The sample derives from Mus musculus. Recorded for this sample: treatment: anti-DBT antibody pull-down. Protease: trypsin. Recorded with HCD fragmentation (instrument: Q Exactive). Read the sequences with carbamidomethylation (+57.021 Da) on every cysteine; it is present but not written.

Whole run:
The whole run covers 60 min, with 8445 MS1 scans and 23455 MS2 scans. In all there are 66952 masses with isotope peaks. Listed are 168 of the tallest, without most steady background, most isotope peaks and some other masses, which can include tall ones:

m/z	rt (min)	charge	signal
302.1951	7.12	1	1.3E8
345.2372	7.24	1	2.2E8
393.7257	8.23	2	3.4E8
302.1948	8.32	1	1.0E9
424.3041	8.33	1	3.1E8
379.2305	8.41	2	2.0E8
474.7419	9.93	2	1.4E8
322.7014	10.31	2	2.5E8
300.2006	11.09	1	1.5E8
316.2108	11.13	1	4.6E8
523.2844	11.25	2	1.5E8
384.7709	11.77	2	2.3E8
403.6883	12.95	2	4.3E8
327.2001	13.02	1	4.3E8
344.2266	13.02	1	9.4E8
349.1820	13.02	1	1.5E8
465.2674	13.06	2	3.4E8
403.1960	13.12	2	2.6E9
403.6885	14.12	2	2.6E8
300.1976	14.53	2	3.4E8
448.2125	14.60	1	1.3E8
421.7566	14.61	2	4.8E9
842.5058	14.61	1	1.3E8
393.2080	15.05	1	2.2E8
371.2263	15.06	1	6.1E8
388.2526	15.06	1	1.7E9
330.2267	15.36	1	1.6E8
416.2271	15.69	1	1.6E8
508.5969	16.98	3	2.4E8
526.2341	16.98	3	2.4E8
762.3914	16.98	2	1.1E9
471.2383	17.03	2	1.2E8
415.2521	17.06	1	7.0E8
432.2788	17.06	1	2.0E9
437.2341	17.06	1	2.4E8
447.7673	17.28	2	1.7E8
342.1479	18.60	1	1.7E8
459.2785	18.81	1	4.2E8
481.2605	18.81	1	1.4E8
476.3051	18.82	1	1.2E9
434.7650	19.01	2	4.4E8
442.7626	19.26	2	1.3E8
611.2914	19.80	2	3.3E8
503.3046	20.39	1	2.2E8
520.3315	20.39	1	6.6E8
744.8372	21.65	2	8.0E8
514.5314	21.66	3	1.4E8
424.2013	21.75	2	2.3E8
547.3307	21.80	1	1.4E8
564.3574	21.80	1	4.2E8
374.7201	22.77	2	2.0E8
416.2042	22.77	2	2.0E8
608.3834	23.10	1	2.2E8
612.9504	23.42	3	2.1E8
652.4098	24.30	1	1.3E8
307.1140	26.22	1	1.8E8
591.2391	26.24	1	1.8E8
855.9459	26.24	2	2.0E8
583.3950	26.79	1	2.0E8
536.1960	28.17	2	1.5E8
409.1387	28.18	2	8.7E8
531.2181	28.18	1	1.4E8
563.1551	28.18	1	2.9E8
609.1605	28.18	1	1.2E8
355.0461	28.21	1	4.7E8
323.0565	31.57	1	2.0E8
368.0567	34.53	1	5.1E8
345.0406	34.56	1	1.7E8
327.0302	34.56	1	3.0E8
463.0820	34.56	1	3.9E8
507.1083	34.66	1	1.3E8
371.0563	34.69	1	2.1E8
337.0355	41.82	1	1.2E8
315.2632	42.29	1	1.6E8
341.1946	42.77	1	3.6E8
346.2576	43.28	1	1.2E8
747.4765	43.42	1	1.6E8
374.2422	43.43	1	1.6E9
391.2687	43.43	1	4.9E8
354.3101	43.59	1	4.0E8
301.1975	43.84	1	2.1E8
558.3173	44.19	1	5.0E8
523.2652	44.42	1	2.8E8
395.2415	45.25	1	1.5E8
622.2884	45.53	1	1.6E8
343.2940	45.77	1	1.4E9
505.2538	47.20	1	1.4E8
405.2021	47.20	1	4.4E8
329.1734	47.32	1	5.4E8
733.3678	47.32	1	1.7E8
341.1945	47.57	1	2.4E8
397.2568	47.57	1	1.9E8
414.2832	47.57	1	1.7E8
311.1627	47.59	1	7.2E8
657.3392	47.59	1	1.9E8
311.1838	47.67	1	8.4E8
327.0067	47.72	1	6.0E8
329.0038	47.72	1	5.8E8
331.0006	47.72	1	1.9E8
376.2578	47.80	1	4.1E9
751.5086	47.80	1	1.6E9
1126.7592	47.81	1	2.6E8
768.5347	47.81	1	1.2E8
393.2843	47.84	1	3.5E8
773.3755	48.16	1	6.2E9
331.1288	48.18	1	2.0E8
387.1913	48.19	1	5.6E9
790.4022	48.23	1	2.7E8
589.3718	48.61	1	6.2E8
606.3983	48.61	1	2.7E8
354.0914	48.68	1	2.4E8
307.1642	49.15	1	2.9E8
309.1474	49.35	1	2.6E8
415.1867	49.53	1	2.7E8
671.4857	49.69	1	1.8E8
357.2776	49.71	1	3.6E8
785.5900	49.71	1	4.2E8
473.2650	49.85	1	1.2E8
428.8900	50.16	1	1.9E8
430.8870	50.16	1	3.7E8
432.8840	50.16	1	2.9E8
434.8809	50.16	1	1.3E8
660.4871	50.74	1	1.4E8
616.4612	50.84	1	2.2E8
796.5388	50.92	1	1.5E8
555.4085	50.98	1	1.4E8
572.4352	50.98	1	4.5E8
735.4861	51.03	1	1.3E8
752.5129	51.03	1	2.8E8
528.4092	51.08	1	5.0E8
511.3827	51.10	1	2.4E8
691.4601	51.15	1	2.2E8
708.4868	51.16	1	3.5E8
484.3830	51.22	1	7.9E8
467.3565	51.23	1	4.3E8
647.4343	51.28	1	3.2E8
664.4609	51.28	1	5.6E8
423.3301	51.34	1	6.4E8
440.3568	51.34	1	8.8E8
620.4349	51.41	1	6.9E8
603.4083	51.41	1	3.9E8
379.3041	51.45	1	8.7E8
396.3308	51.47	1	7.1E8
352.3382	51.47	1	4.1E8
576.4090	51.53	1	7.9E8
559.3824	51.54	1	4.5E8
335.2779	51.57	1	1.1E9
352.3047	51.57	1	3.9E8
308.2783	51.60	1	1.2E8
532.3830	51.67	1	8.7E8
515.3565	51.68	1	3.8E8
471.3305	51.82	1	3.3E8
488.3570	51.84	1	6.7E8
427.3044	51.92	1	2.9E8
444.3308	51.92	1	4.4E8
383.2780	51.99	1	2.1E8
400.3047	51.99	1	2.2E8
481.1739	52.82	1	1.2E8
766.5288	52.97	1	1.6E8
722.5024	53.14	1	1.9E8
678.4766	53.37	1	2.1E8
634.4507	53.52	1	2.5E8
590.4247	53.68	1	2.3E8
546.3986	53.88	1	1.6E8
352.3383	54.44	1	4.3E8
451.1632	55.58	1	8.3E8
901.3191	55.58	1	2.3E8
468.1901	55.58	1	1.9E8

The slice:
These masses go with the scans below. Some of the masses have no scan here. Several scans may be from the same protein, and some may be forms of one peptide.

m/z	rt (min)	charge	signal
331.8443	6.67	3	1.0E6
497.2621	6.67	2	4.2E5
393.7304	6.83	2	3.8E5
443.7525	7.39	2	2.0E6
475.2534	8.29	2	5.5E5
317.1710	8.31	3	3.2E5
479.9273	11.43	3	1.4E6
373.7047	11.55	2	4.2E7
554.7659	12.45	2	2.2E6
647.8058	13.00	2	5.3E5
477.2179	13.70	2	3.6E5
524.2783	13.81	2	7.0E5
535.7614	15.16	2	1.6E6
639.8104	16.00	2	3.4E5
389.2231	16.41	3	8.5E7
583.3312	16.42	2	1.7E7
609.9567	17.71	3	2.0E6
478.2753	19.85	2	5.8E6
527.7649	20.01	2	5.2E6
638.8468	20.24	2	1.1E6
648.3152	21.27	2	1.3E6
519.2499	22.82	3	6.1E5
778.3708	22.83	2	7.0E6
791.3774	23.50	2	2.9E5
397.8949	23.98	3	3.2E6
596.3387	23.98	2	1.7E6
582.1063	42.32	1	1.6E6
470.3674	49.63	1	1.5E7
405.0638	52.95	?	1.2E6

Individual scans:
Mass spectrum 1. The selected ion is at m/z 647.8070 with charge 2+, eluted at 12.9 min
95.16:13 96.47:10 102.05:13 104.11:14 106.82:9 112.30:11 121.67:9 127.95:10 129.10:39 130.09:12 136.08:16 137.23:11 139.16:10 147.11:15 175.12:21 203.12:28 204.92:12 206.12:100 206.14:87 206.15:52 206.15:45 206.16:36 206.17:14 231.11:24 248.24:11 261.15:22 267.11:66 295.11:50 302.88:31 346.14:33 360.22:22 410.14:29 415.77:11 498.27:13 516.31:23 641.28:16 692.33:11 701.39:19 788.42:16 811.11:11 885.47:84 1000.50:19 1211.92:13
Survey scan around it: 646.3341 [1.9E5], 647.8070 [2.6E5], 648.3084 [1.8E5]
Matched peaks:
147.11 → y1 +K
261.15 → y2 +N
360.22 → y3 +V
516.31 → y5 +GV
701.39 → y7 +GQ
788.42 → y8 +S
885.47 → y9 +P
1000.50 → y10 +D
295.11 → b2 +M(ox)F
410.14 → b3 +D
129.10 → y1-H2O
130.09 → y1-NH3
231.11 → b2-CH4SO
346.14 → b3-CH4SO
267.11 → a2
Proposed peptide: M(ox)FDPSGQGVVNK
Estimated probability: 99%
Other candidates: -

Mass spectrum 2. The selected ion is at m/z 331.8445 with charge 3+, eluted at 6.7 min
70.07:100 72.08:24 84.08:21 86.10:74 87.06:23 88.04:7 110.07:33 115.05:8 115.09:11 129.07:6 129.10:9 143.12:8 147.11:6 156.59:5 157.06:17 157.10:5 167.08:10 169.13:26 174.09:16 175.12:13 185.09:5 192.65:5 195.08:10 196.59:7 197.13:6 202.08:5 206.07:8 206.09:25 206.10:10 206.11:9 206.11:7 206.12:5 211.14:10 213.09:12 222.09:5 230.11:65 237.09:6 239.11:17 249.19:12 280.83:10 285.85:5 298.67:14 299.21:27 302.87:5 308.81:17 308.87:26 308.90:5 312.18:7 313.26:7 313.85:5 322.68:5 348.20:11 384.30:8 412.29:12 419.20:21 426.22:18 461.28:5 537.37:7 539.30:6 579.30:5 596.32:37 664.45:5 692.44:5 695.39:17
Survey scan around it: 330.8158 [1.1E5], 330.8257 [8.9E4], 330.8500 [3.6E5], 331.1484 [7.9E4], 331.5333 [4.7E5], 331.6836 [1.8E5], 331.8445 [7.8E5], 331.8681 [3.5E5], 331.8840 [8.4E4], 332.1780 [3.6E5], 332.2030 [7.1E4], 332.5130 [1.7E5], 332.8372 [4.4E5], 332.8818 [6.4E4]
Matched peaks:
175.12 → y1 +R
312.18 → y2 +H
156.59 → y2++
426.22 → y3 +N
539.30 → y4 +I
596.32 → y5 +G
298.67 → y5++
695.39 → y6 +V
348.20 → y6++
202.08 → b2 +NS
579.30 → y5-NH3
87.06 → a1
174.09 → a2
129.10 → internal-VG-CO
157.10 → internal-VG
167.08 → internal-SP-H2O
169.13 → internal-PV-CO
185.09 → internal-SP
197.13 → internal-PV
70.07 → immonium P
72.08 → immonium V
86.10 → immonium L/I
110.07 → immonium H
Proposed peptide: NSPVGINHR
Estimated probability: 99%
Other candidates: -

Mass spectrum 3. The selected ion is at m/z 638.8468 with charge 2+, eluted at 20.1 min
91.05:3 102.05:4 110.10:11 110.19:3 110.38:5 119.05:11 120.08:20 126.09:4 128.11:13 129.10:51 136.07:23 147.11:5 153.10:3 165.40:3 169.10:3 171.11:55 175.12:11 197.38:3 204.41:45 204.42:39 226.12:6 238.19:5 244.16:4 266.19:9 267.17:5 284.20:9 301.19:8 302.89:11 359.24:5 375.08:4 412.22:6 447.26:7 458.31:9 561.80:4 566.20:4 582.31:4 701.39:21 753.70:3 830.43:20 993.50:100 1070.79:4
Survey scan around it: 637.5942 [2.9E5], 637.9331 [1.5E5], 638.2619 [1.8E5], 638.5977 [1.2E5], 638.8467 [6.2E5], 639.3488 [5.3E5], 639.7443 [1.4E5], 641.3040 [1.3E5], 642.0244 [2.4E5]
Matched peaks: none made
Proposed peptide: no confident match

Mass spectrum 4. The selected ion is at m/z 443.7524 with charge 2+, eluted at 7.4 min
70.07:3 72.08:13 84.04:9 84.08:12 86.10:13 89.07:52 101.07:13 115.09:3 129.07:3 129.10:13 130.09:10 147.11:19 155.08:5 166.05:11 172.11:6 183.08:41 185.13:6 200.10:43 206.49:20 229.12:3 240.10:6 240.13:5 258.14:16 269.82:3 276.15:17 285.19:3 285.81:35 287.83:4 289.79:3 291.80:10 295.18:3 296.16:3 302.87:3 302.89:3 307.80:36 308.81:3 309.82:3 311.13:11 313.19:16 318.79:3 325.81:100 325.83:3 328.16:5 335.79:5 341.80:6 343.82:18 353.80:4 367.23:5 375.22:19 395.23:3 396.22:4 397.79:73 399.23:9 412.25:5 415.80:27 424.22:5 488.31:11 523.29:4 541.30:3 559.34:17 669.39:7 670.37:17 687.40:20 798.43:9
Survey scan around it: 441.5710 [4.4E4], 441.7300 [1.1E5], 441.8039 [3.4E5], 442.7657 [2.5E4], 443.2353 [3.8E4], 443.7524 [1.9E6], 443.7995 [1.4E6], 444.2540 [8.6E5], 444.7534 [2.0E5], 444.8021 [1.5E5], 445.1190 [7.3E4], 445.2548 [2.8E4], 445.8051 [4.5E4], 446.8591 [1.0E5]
Matched peaks:
147.11 → y1 +K
276.15 → y2 +Q(deam)
375.22 → y3 +V
488.31 → y4 +L
559.34 → y5 +A
687.40 → y6 +Q
200.10 → b2 +AQ
328.16 → b3 +Q
129.10 → y1-H2O
130.09 → y1-NH3
258.14 → y2-H2O
670.37 → y6-NH3
798.43 → y7-NH3
183.08 → b2-NH3
311.13 → b3-NH3
172.11 → a2
313.19 → internal-QAL
412.25 → internal-QALV
72.08 → immonium V
84.04 → immonium Q-NH3
84.08 → immonium K-NH3
86.10 → immonium L/I
101.07 → immonium Q
Proposed peptide: AQQALVQ(deam)K
Estimated probability: 99%
Other candidates: -

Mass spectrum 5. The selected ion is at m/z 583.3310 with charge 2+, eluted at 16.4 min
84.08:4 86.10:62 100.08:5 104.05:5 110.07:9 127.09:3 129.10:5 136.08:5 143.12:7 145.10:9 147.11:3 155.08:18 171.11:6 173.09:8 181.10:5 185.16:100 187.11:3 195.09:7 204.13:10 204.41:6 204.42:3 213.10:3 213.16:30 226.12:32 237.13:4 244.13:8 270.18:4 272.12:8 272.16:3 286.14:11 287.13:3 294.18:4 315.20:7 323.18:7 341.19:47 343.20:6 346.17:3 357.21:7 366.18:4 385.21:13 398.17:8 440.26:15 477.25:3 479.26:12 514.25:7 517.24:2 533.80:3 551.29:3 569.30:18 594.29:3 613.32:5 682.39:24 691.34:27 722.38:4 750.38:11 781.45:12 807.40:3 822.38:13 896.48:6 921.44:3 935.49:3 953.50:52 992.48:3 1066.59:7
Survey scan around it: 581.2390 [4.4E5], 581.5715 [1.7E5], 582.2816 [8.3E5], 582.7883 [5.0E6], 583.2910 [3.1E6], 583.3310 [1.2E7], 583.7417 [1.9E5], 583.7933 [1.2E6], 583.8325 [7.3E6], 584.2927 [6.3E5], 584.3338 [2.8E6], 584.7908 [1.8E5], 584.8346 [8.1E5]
Matched peaks:
147.11 → y1 +K
204.13 → y2 +G
341.19 → y3 +H
440.26 → y4 +V
569.30 → y5 +E
682.39 → y6 +I
781.45 → y7 +V
896.48 → y8 +D
953.50 → y9 +G
477.25 → y9++
1066.59 → y10 +L
533.80 → y10++
213.16 → b2 +VL
270.18 → b3 +G
385.21 → b4 +D
129.10 → y1-H2O
187.11 → y2-NH3
323.18 → y3-H2O
551.29 → y5-H2O
935.49 → y9-H2O
185.16 → a2
357.21 → a4
143.12 → internal-LG-CO
171.11 → internal-LG
195.09 → internal-HG
237.13 → internal-VH
272.12 → internal-GDV
286.14 → internal-LGD
366.18 → internal-EVH
479.26 → internal-IEVH
84.08 → immonium K-NH3
86.10 → immonium L/I
110.07 → immonium H
Proposed peptide: VLGDVIEVHGK
Estimated probability: 99%
Other candidates: -

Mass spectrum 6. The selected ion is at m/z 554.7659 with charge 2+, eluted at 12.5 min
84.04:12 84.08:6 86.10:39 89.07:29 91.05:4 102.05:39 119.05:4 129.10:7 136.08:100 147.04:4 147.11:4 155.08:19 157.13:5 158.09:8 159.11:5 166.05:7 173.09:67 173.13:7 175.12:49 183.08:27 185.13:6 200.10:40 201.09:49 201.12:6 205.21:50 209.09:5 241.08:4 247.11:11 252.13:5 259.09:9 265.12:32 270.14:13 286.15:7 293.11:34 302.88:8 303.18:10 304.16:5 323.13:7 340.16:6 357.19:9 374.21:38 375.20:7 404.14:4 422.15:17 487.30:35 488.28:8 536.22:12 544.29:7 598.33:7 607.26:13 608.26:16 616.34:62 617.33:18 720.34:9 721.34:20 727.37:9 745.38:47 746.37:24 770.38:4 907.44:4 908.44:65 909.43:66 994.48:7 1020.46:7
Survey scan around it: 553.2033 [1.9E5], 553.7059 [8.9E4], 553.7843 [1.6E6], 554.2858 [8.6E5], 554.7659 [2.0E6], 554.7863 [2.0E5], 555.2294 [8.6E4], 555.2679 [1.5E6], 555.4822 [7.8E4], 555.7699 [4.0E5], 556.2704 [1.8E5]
Matched peaks:
175.12 → y1 +R
303.18 → y2 +Q
374.21 → y3 +A
487.30 → y4 +I
616.34 → y5 +E
745.38 → y6 +E
908.44 → y7 +Y
201.09 → b2 +AQ(deam)
158.09 → y1-NH3
286.15 → y2-NH3
357.19 → y3-NH3
598.33 → y5-H2O
727.37 → y6-H2O
1020.46 → y8-NH3
183.08 → b2-H2O
173.09 → a2
157.13 → internal-IA-CO
185.13 → internal-IA
200.10 → internal-AQ
241.08 → internal-EE-H2O
259.09 → internal-EE
265.12 → internal-Q(deam)Y-CO
293.11 → internal-Q(deam)Y
404.14 → internal-Q(deam)YE-H2O
422.15 → internal-Q(deam)YE
84.04 → immonium E-H2O
86.10 → immonium L/I
102.05 → immonium E
136.08 → immonium Y
Proposed peptide: AQ(deam)YEEIAQR
Estimated probability: 70%
Other candidates: AQYEEIAQR selected as M+1, probability 10%; something unlisted, probability 20%
A deamidated peptide is hard to tell from a heavier isotope of the unmodified one.

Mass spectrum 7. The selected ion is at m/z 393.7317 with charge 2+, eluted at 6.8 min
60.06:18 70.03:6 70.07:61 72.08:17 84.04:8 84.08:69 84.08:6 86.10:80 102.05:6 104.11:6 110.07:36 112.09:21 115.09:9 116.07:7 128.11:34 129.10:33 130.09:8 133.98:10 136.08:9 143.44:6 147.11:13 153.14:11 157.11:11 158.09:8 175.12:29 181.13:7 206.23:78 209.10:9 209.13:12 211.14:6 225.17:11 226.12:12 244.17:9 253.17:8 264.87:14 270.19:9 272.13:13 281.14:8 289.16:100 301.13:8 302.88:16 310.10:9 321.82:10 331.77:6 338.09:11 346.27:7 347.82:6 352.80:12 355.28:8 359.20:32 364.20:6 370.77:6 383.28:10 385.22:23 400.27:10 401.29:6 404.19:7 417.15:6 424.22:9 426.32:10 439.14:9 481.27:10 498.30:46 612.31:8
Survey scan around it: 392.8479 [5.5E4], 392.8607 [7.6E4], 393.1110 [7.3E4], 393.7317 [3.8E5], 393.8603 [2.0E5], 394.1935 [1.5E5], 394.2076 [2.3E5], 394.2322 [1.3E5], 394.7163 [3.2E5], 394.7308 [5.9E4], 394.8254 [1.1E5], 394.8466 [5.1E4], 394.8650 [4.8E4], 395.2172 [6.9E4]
Matched peaks:
175.12 → y1 +R
289.16 → y3 +GG
404.19 → y4 +D
270.19 → b2 +LR
383.28 → b3 +L
498.30 → b4 +D
157.11 → y1-H2O
158.09 → y1-NH3
272.13 → y3-NH3
253.17 → b2-NH3
481.27 → b4-NH3
355.28 → a3
385.22 → prec-NH3++
86.10 → immonium L/I
112.09 → immonium R-NH3
Proposed peptide: LRLDGGR
Estimated probability: 70%
Other candidates: something unlisted, probability 30%

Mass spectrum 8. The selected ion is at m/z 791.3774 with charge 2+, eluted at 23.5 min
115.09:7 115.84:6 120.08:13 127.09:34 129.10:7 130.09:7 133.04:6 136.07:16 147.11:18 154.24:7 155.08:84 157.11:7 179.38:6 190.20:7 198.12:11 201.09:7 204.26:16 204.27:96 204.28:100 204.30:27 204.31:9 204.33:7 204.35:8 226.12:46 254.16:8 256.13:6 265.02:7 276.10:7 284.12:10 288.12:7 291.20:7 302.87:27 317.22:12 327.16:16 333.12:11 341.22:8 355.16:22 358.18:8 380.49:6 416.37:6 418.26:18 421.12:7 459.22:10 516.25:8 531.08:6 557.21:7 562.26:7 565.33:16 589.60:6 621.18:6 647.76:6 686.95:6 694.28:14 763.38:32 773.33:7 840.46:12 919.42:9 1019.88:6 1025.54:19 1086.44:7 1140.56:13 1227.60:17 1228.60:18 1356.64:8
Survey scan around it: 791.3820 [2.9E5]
Matched peaks:
147.11 → y1 +K
317.22 → y3 +GI
418.26 → y4 +T
565.33 → y5 +F
840.46 → y7 +FQ
1025.54 → y9 +GQ
1140.56 → y10 +D
1227.60 → y11 +S
1356.64 → y12 +E
155.08 → b2 +(+26)-AG
226.12 → b3 +A
355.16 → b4 +E
557.21 → b6 +SD
129.10 → y1-H2O
130.09 → y1-NH3
127.09 → a2
198.12 → a3
327.16 → a4
288.12 → internal-AES
120.08 → immonium F
1228.60 → y11 13C
Proposed peptide: (+26)-AGAESDGQFQFTGIK
Estimated probability: 85%
Other candidates: something unlisted, probability 15%

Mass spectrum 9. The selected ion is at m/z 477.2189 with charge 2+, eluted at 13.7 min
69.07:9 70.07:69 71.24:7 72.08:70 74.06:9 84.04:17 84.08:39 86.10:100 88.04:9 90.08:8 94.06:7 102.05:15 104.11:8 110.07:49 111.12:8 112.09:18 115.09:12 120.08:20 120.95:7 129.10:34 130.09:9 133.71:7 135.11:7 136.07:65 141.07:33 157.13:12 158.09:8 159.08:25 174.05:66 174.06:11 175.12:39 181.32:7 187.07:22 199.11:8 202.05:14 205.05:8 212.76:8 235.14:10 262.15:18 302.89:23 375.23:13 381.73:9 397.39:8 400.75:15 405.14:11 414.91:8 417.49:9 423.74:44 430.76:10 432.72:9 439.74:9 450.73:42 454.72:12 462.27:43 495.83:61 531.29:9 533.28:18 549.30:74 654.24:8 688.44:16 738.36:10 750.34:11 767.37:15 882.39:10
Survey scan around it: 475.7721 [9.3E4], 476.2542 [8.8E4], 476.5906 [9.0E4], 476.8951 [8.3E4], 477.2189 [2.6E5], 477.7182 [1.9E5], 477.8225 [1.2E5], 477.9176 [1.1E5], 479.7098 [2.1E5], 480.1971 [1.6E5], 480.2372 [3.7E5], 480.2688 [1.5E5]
Matched peaks:
175.12 → y1 +R
262.15 → y2 +S
375.23 → y3 +L
462.27 → y4 +S
549.30 → y5 +S
767.37 → y6 +W(diox)
882.39 → y7 +D
187.07 → b2 +AD
405.14 → b3 +W(diox)
158.09 → y1-NH3
531.29 → y5-H2O
750.34 → y6-NH3
159.08 → a2
86.10 → immonium L/I
88.04 → immonium D
112.09 → immonium R-NH3
Proposed peptide: ADW(diox)SSLSR
Estimated probability: 90%
Other candidates: -

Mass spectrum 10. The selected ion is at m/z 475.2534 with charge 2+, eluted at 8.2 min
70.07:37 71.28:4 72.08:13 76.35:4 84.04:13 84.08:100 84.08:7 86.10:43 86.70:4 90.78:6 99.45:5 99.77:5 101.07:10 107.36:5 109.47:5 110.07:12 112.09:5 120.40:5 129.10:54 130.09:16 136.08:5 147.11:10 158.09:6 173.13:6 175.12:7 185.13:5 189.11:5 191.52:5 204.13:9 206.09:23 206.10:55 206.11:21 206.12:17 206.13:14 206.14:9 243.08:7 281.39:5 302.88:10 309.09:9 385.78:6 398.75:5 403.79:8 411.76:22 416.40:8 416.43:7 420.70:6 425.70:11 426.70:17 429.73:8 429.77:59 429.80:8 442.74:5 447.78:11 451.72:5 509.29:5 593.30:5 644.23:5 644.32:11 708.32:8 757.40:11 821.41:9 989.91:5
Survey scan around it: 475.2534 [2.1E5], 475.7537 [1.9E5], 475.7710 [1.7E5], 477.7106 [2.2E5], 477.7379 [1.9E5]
Matched peaks:
147.11 → y1 +K
204.13 → y2 +G
593.30 → y5 +EM(ox)L
708.32 → y6 +D
821.41 → y7 +L
129.10 → y1-H2O
130.09 → y1-NH3
644.32 → y6-CH4SO
757.40 → y7-CH4SO
84.04 → immonium E-H2O
84.08 → immonium K-NH3
86.10 → immonium L/I
Proposed peptide: KLDEM(ox)LGK
Estimated probability: 90%
Other candidates: -

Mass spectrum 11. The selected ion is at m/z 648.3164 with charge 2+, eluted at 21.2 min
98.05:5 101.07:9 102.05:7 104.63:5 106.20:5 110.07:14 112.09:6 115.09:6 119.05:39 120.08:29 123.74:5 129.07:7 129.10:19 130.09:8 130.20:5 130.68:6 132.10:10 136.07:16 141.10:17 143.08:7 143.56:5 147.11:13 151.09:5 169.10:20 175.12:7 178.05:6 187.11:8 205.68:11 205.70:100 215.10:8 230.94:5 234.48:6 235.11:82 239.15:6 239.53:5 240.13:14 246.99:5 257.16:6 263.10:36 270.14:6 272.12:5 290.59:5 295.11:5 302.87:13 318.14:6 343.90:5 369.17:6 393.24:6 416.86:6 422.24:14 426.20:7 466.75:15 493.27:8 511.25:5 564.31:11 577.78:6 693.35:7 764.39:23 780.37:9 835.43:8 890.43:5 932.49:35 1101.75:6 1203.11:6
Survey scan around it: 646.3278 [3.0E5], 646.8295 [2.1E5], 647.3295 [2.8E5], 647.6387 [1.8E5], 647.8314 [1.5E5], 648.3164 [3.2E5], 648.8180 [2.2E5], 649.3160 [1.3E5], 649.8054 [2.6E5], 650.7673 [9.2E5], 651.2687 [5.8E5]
Matched peaks:
147.11 → y1 +K
422.24 → y3 +FQ
493.27 → y4 +A
564.31 → y5 +A
693.35 → y6 +Q(deam)
764.39 → y7 +A
835.43 → y8 +A
932.49 → y9 +P
466.75 → y9++
263.10 → b2 +DF
129.10 → y1-H2O
130.09 → y1-NH3
257.16 → y2-H2O
235.11 → a2
240.13 → internal-PAA
270.14 → internal-TPA
272.12 → internal-AAQ(deam)
369.17 → internal-PAAQ(deam)
511.25 → internal-PAAQ(deam)AA
101.07 → immonium Q
120.08 → immonium F
Proposed peptide: DFTPAAQ(deam)AAFQK
Estimated probability: 99%
Other candidates: -

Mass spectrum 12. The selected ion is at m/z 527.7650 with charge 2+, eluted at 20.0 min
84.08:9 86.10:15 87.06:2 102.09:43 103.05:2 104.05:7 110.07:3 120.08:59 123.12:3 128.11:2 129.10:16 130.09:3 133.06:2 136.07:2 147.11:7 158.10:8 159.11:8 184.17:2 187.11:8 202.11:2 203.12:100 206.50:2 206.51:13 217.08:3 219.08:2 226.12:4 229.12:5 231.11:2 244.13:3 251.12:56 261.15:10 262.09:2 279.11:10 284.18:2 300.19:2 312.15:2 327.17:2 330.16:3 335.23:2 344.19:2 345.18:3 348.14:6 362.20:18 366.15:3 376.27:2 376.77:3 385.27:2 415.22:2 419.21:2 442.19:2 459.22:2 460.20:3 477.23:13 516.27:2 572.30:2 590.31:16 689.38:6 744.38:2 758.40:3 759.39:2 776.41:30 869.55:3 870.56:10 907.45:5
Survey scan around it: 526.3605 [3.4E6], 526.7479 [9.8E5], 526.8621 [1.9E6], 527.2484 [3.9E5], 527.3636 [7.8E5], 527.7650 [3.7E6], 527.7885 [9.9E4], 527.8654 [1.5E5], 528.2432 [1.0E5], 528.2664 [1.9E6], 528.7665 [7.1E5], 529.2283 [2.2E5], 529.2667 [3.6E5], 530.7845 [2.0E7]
Matched peaks:
147.11 → y1 +K
261.15 → y2 +N
362.20 → y3 +T
477.23 → y4 +D
590.31 → y5 +L
689.38 → y6 +V
776.41 → y7 +S
907.45 → y8 +M
279.11 → b2 +FM
366.15 → b3 +S
129.10 → y1-H2O
130.09 → y1-NH3
244.13 → y2-NH3
344.19 → y3-H2O
345.18 → y3-NH3
459.22 → y4-H2O
460.20 → y4-NH3
572.30 → y5-H2O
758.40 → y7-H2O
348.14 → b3-H2O
251.12 → a2
159.11 → internal-SV-CO
187.11 → internal-SV
217.08 → internal-DT
219.08 → internal-MS
229.12 → internal-LD
300.19 → internal-SVL
312.15 → internal-LDT-H2O
330.16 → internal-LDT
415.22 → internal-SVLD
84.08 → immonium K-NH3
86.10 → immonium L/I
87.06 → immonium N
104.05 → immonium M
120.08 → immonium F
Proposed peptide: FMSVLDTNK
Estimated probability: 99%
Other candidates: -

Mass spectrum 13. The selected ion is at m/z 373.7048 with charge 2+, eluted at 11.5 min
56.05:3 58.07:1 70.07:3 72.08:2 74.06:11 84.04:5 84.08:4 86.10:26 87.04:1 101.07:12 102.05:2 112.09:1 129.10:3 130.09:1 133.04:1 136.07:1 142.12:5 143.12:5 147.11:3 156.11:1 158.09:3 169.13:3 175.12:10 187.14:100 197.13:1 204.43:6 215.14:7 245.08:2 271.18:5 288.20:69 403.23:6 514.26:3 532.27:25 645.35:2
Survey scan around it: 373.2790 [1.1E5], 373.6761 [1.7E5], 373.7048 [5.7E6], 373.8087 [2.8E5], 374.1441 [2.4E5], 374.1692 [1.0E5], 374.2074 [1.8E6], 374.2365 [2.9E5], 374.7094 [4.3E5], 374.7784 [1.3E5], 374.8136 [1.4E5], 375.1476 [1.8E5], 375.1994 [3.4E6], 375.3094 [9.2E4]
Matched peaks:
147.11 → y1 +K
532.27 → y5
645.35 → y6 +L
215.14 → b2 +TL
129.10 → y1-H2O
130.09 → y1-NH3
514.26 → y5-H2O
197.13 → b2-H2O
74.06 → a1
187.14 → a2
70.07 → immonium P
84.08 → immonium K-NH3
86.10 → immonium L/I
Proposed peptide: TLSNSPK
Estimated probability: 35%
Other candidates: something unlisted, probability 65%

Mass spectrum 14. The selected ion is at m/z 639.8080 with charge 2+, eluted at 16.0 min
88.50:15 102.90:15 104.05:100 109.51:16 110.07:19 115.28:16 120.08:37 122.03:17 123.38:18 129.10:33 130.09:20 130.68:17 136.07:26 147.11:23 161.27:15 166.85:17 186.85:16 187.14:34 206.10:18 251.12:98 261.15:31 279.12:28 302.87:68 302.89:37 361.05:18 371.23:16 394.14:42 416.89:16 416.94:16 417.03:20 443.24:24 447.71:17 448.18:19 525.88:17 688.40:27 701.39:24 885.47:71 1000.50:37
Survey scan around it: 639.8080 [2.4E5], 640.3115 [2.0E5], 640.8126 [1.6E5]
Relative to scan 1, this peptide measures about 16.00 Da lighter. Shared peaks include that scan's y1, y2, y7, y9 and y10. Moved by the same mass: scan 1's b2 to 279.12, b3 to 394.14.
Matched peaks:
147.11 → y1 +K
261.15 → y2 +N
701.39 → y7
885.47 → y9 +PS
443.24 → y9++
1000.50 → y10 +D
279.12 → b2 +MF
394.14 → b3 +D
129.10 → y1-H2O
130.09 → y1-NH3
251.12 → a2
104.05 → immonium M
120.08 → immonium F
Proposed peptide: MFDPSGQGVVNK
Estimated probability: 90%
Other candidates: -

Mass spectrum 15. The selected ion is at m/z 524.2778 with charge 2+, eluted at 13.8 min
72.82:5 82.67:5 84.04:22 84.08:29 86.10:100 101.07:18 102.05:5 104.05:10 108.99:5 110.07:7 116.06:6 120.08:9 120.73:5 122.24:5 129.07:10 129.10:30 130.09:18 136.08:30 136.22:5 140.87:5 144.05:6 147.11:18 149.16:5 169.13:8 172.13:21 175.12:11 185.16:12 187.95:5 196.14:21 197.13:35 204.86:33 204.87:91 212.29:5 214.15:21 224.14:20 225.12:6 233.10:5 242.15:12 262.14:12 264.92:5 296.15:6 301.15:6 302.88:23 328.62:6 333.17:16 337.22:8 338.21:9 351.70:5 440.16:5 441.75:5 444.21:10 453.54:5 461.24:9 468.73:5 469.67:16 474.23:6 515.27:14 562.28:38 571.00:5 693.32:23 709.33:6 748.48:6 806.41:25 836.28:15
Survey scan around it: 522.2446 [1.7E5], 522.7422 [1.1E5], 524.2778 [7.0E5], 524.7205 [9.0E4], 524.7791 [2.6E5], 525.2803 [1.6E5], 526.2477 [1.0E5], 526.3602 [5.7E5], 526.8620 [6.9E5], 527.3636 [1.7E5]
Matched peaks:
147.11 → y1 +K
262.14 → y2 +D
333.17 → y3 +A
461.24 → y4 +Q
562.28 → y5 +T
693.32 → y6 +M
806.41 → y7 +L
242.15 → b2 +QL
129.10 → y1-H2O
130.09 → y1-NH3
444.21 → y4-NH3
224.14 → b2-H2O
225.12 → b2-NH3
337.22 → b3-H2O
338.21 → b3-NH3
101.07 → a1
214.15 → a2
515.27 → prec-H2O++
233.10 → internal-MT
301.15 → internal-TQA
474.23 → internal-LMTQ
84.04 → immonium Q-NH3
84.08 → immonium K-NH3
86.10 → immonium L/I
104.05 → immonium M
Proposed peptide: QLLMTQADK
Estimated probability: 99%
Other candidates: -

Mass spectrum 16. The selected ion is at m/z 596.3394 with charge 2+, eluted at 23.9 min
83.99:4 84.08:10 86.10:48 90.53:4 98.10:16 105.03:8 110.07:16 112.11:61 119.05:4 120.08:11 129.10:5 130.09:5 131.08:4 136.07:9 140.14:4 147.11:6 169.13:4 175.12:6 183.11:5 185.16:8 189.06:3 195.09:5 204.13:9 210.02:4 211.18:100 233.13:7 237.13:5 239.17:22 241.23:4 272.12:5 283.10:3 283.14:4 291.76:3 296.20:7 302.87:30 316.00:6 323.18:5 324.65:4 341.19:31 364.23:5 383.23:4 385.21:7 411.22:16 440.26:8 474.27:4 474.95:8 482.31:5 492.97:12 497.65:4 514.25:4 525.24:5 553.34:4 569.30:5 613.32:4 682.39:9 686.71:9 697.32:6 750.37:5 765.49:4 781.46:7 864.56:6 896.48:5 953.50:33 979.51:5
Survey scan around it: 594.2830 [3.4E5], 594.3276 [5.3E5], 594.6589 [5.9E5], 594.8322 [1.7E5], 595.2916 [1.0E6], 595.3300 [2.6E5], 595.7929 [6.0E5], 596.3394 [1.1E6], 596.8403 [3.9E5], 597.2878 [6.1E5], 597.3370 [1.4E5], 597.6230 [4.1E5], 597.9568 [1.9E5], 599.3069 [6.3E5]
Against scan 5, the neutral mass is about 26.02 Da heavier. The peaks in common include scan 5's y2, y3, y4, y5, y6, y7, y8 and y9. Moved by the same mass: that scan's b2 to 239.17, b3 to 296.20, b4 to 411.22.
Matched peaks:
147.11 → y1 +K
204.13 → y2 +G
341.19 → y3 +H
440.26 → y4 +V
569.30 → y5 +E
682.39 → y6 +I
781.46 → y7 +V
896.48 → y8 +D
953.50 → y9 +G
239.17 → b2 +(+26)-VL
296.20 → b3 +G
411.22 → b4 +D
129.10 → y1-H2O
130.09 → y1-NH3
323.18 → y3-H2O
98.10 → a1
211.18 → a2
383.23 → a4
195.09 → internal-HG
237.13 → internal-VH
272.12 → internal-GDV
385.21 → internal-LGDV
84.08 → immonium K-NH3
86.10 → immonium L/I
110.07 → immonium H
Proposed peptide: (+26)-VLGDVIEVHGK
Estimated probability: 85%
Other candidates: something unlisted, probability 15%

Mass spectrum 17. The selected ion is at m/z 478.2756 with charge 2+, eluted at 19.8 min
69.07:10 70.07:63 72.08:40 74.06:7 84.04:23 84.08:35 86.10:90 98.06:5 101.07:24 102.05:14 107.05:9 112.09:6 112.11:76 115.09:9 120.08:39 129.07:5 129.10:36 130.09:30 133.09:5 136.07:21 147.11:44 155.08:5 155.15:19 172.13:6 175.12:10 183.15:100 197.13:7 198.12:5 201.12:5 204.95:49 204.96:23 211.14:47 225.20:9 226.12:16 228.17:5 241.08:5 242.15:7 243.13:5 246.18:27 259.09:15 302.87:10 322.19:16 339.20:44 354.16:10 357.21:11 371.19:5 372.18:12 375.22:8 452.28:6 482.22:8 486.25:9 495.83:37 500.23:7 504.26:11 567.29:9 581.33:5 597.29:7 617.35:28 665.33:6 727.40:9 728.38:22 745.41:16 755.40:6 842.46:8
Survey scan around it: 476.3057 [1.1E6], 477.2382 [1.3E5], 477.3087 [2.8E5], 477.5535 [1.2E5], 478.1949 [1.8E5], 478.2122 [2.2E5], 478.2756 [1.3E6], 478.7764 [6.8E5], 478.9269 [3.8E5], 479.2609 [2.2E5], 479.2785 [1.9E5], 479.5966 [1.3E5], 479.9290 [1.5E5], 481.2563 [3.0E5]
Matched peaks:
147.11 → y1 +K
246.18 → y2 +V
375.22 → y3 +E
504.26 → y4 +E
617.35 → y5 +L
745.41 → y6 +Q
211.14 → b2 +(+26)-IA
339.20 → b3 +Q
452.28 → b4 +L
581.33 → b5 +E
129.10 → y1-H2O
130.09 → y1-NH3
228.17 → y2-H2O
357.21 → y3-H2O
486.25 → y4-H2O
727.40 → y6-H2O
728.38 → y6-NH3
112.11 → a1
183.15 → a2
241.08 → internal-EE-H2O
242.15 → internal-QL
243.13 → internal-LE
259.09 → internal-EE
354.16 → internal-LEE-H2O
371.19 → internal-QLE
372.18 → internal-LEE
500.23 → internal-QLEE
72.08 → immonium V
84.04 → immonium E-H2O
84.08 → immonium K-NH3
86.10 → immonium L/I
101.07 → immonium Q
102.05 → immonium E
Proposed peptide: (+26)-IAQLEEVK
Estimated probability: 85%
Other candidates: something unlisted, probability 15%

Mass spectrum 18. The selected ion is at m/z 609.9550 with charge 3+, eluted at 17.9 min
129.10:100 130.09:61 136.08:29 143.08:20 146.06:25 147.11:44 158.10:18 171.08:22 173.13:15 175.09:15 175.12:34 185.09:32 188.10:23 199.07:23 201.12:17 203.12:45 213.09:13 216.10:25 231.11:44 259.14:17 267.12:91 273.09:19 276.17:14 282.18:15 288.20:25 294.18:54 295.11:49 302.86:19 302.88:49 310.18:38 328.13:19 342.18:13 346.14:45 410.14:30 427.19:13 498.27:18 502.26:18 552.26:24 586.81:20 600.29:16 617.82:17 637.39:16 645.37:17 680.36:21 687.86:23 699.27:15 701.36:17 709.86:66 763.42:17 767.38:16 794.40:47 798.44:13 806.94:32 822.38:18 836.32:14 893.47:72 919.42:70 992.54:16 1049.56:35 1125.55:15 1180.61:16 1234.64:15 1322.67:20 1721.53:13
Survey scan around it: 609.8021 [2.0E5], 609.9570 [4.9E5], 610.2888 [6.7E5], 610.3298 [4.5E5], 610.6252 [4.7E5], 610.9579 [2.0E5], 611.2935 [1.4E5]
Compared with scan 1, the neutral mass is about 533.24 Da heavier. The peaks in common include that scan's b2, b3 and y1. Moved by the same mass: that scan's y2 to 794.40 (y6 here), y3 to 893.47 (y7 here), y5 to 1049.56 (y9 here), y7 to 1234.64 (y11 here).
Matched peaks:
147.11 → y1 +K
294.18 → y2 +F
552.26 → y4 +EE
680.36 → y5 +K
794.40 → y6 +N
893.47 → y7 +V
992.54 → y8 +V
1049.56 → y9 +G
1234.64 → y11 +GQ
617.82 → y11++
709.86 → y13++ +PS
767.38 → y14++ +D
295.11 → b2 +M(ox)F
410.14 → b3 +D
836.32 → b8
129.10 → y1-H2O
130.09 → y1-NH3
276.17 → y2-H2O
701.36 → y13-NH3++
231.11 → b2-CH4SO
346.14 → b3-CH4SO
267.12 → a2
342.18 → internal-GQGV
427.19 → internal-PSGQG
Proposed peptide: M(ox)FDPSGQGVVNKEEFK
Estimated probability: 99%
Other candidates: -

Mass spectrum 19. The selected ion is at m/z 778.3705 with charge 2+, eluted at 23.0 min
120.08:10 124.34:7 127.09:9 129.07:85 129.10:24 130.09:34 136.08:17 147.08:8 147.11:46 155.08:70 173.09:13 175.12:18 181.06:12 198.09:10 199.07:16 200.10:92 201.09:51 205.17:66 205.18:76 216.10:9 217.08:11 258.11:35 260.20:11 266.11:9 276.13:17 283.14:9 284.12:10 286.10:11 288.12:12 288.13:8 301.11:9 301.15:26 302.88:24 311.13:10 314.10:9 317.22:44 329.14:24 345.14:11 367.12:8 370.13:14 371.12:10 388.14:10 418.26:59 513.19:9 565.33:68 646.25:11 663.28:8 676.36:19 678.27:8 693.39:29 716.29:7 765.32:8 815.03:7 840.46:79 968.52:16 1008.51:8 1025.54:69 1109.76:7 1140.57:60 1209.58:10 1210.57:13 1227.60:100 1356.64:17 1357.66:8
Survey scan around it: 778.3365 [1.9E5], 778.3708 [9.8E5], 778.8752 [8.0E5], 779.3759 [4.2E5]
Compared with scan 8, the neutral mass is about 26.01 Da lighter. The peaks in common include that scan's y3, y4, y5, y7, y9, y10, y11 and y12. Shifted by that mass: that scan's b2 to 129.07, b3 to 200.10, b4 to 329.14.
Matched peaks:
147.11 → y1 +K
260.20 → y2 +I
317.22 → y3 +G
418.26 → y4 +T
565.33 → y5 +F
693.39 → y6 +Q
840.46 → y7 +F
968.52 → y8 +Q
1025.54 → y9 +G
1140.57 → y10 +D
1227.60 → y11 +S
1356.64 → y12 +E
129.07 → b2 +AG
200.10 → b3 +A
329.14 → b4 +E
716.29 → b8
129.10 → y1-H2O
130.09 → y1-NH3
676.36 → y6-NH3
1008.51 → y9-NH3
1209.58 → y11-H2O
1210.57 → y11-NH3
311.13 → b4-H2O
513.19 → b6-H2O
301.15 → a4
173.09 → internal-AE-CO
199.07 → internal-ES-H2O
201.09 → internal-AE
217.08 → internal-ES
258.11 → internal-GAE
276.13 → internal-QF
288.12 → internal-AES
301.11 → internal-DGQ
345.14 → internal-GAES
388.14 → internal-SDGQ
120.08 → immonium F
Proposed peptide: AGAESDGQFQFTGIK
Estimated probability: 99%
Other candidates: -

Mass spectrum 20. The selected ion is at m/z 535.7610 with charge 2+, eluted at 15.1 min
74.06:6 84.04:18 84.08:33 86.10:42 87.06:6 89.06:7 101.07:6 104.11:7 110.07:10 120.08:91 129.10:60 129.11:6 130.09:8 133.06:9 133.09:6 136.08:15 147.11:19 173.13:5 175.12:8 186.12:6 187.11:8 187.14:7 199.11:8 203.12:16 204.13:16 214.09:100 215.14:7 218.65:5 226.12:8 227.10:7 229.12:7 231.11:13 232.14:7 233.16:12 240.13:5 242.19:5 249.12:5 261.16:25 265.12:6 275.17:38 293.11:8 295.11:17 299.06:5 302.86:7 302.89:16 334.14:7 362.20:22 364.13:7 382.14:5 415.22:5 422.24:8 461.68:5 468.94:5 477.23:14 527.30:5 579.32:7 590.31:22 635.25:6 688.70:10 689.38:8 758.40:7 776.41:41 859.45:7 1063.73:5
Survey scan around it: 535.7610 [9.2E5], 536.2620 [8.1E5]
Compared with scan 12, the neutral mass is about 15.99 Da heavier. Recurring here: that scan's y1, y2, y3, y4, y5, y6 and y7. Moved by the same mass: that scan's b2 to 295.11, b3 to 382.14.
Matched peaks:
147.11 → y1 +K
261.16 → y2 +N
362.20 → y3 +T
477.23 → y4 +D
590.31 → y5 +L
689.38 → y6 +V
776.41 → y7 +S
295.11 → b2 +FM(ox)
382.14 → b3 +S
129.10 → y1-H2O
130.09 → y1-NH3
758.40 → y7-H2O
859.45 → y8-CH4SO
231.11 → b2-CH4SO
364.13 → b3-H2O
334.14 → internal-M(ox)SV
415.22 → internal-SVLD
74.06 → immonium T
84.08 → immonium K-NH3
86.10 → immonium L/I
87.06 → immonium N
120.08 → immonium F
Proposed peptide: FM(ox)SVLDTNK
Estimated probability: 99%
Other candidates: -

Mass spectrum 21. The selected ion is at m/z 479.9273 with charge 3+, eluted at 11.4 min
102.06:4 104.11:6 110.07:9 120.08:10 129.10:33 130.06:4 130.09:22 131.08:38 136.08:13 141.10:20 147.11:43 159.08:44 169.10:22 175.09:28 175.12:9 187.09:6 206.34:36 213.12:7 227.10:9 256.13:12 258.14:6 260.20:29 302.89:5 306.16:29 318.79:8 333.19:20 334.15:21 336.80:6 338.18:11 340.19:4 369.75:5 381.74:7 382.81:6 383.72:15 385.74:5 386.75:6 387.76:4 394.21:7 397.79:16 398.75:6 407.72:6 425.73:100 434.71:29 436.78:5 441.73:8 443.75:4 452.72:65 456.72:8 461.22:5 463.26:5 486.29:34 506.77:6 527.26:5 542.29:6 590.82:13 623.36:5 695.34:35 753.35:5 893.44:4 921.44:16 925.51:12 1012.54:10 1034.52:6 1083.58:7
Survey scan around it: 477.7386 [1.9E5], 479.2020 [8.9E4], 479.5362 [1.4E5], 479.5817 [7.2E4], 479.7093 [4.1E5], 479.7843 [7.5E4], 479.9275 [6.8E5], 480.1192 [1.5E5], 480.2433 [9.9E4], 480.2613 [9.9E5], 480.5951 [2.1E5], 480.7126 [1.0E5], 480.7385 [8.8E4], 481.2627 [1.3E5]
Matched peaks:
147.11 → y1 +K
260.20 → y2 +L
486.29 → y4 +PE
925.51 → y8
463.26 → y8++
1012.54 → y9 +S
506.77 → y9++
1083.58 → y10 +A
542.29 → y10++
590.82 → y11++ +P
394.21 → y11+++
159.08 → b2 +SA
258.14 → b3 +V
129.10 → y1-H2O
130.09 → y1-NH3
131.08 → a2
256.13 → internal-PAS
340.19 → internal-PEL
102.06 → immonium E
Proposed peptide: SAVPASPARDPELK
Estimated probability: 99%
Other candidates: -

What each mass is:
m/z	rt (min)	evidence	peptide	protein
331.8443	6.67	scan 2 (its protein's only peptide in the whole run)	NSPVGINHR	Timm17a (rests on one peptide)
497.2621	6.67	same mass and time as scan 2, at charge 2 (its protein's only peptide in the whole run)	NSPVGINHR	Timm17a (rests on one peptide)
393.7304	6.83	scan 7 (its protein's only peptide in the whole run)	LRLDGGR (uncertain)	Hrh3, if the peptide is right (rests on one peptide)
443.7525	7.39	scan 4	AQQALVQ(deam)K	Atp5pb
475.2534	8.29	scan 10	KLDEM(ox)LGK	Smim12
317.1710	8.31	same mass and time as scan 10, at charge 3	KLDEM(ox)LGK	Smim12
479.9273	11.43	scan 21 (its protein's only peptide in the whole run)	SAVPASPARDPELK	Dmac1 (rests on one peptide)
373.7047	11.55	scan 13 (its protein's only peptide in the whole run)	TLSNSPK (only a guess)	Cenpk, if the peptide is right (rests on one peptide)
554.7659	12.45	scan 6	AQ(deam)YEEIAQR (uncertain)	KRT2 of Homo sapiens (or a close relative), a contaminant, if the peptide is right
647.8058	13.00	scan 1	M(ox)FDPSGQGVVNK	Myl7
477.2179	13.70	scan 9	ADW(diox)SSLSR	Cox4i1
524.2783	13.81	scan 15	QLLMTQADK	Myl7
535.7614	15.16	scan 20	FM(ox)SVLDTNK	S100a3
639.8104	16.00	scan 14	MFDPSGQGVVNK	Myl7
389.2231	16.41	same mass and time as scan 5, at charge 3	VLGDVIEVHGK	Cryab
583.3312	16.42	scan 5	VLGDVIEVHGK	Cryab
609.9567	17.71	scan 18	M(ox)FDPSGQGVVNKEEFK	Myl7
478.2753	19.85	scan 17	(+26)-IAQLEEVK	Atp5pb
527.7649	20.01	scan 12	FMSVLDTNK	S100a3
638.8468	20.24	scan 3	unlabelled	-
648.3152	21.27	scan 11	DFTPAAQ(deam)AAFQK	Hbb-bs (or a close relative)
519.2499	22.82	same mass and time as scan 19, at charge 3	AGAESDGQFQFTGIK	Atp5mk
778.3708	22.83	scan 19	AGAESDGQFQFTGIK	Atp5mk
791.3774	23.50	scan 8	(+26)-AGAESDGQFQFTGIK	Atp5mk
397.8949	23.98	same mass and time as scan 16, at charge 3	(+26)-VLGDVIEVHGK	Cryab
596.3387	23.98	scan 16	(+26)-VLGDVIEVHGK	Cryab
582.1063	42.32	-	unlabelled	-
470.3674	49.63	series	likely a PEG-type polymer or detergent, one of a series with steps of C2H4O	-
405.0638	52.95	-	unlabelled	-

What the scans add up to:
- Scans 1, 14, 15 and 18: 3 peptides of Myosin regulatory light chain 2, atrial isoform (Myl7, Q9QVP4). These scans cover residues 113-137 of its 175 residues.
- Scans 4 and 17: 2 peptides of ATP synthase peripheral stalk subunit b, mitochondrial (Atp5pb, Q9CQQ7). These scans cover residues 132-139 and 155-162 of its 256 residues.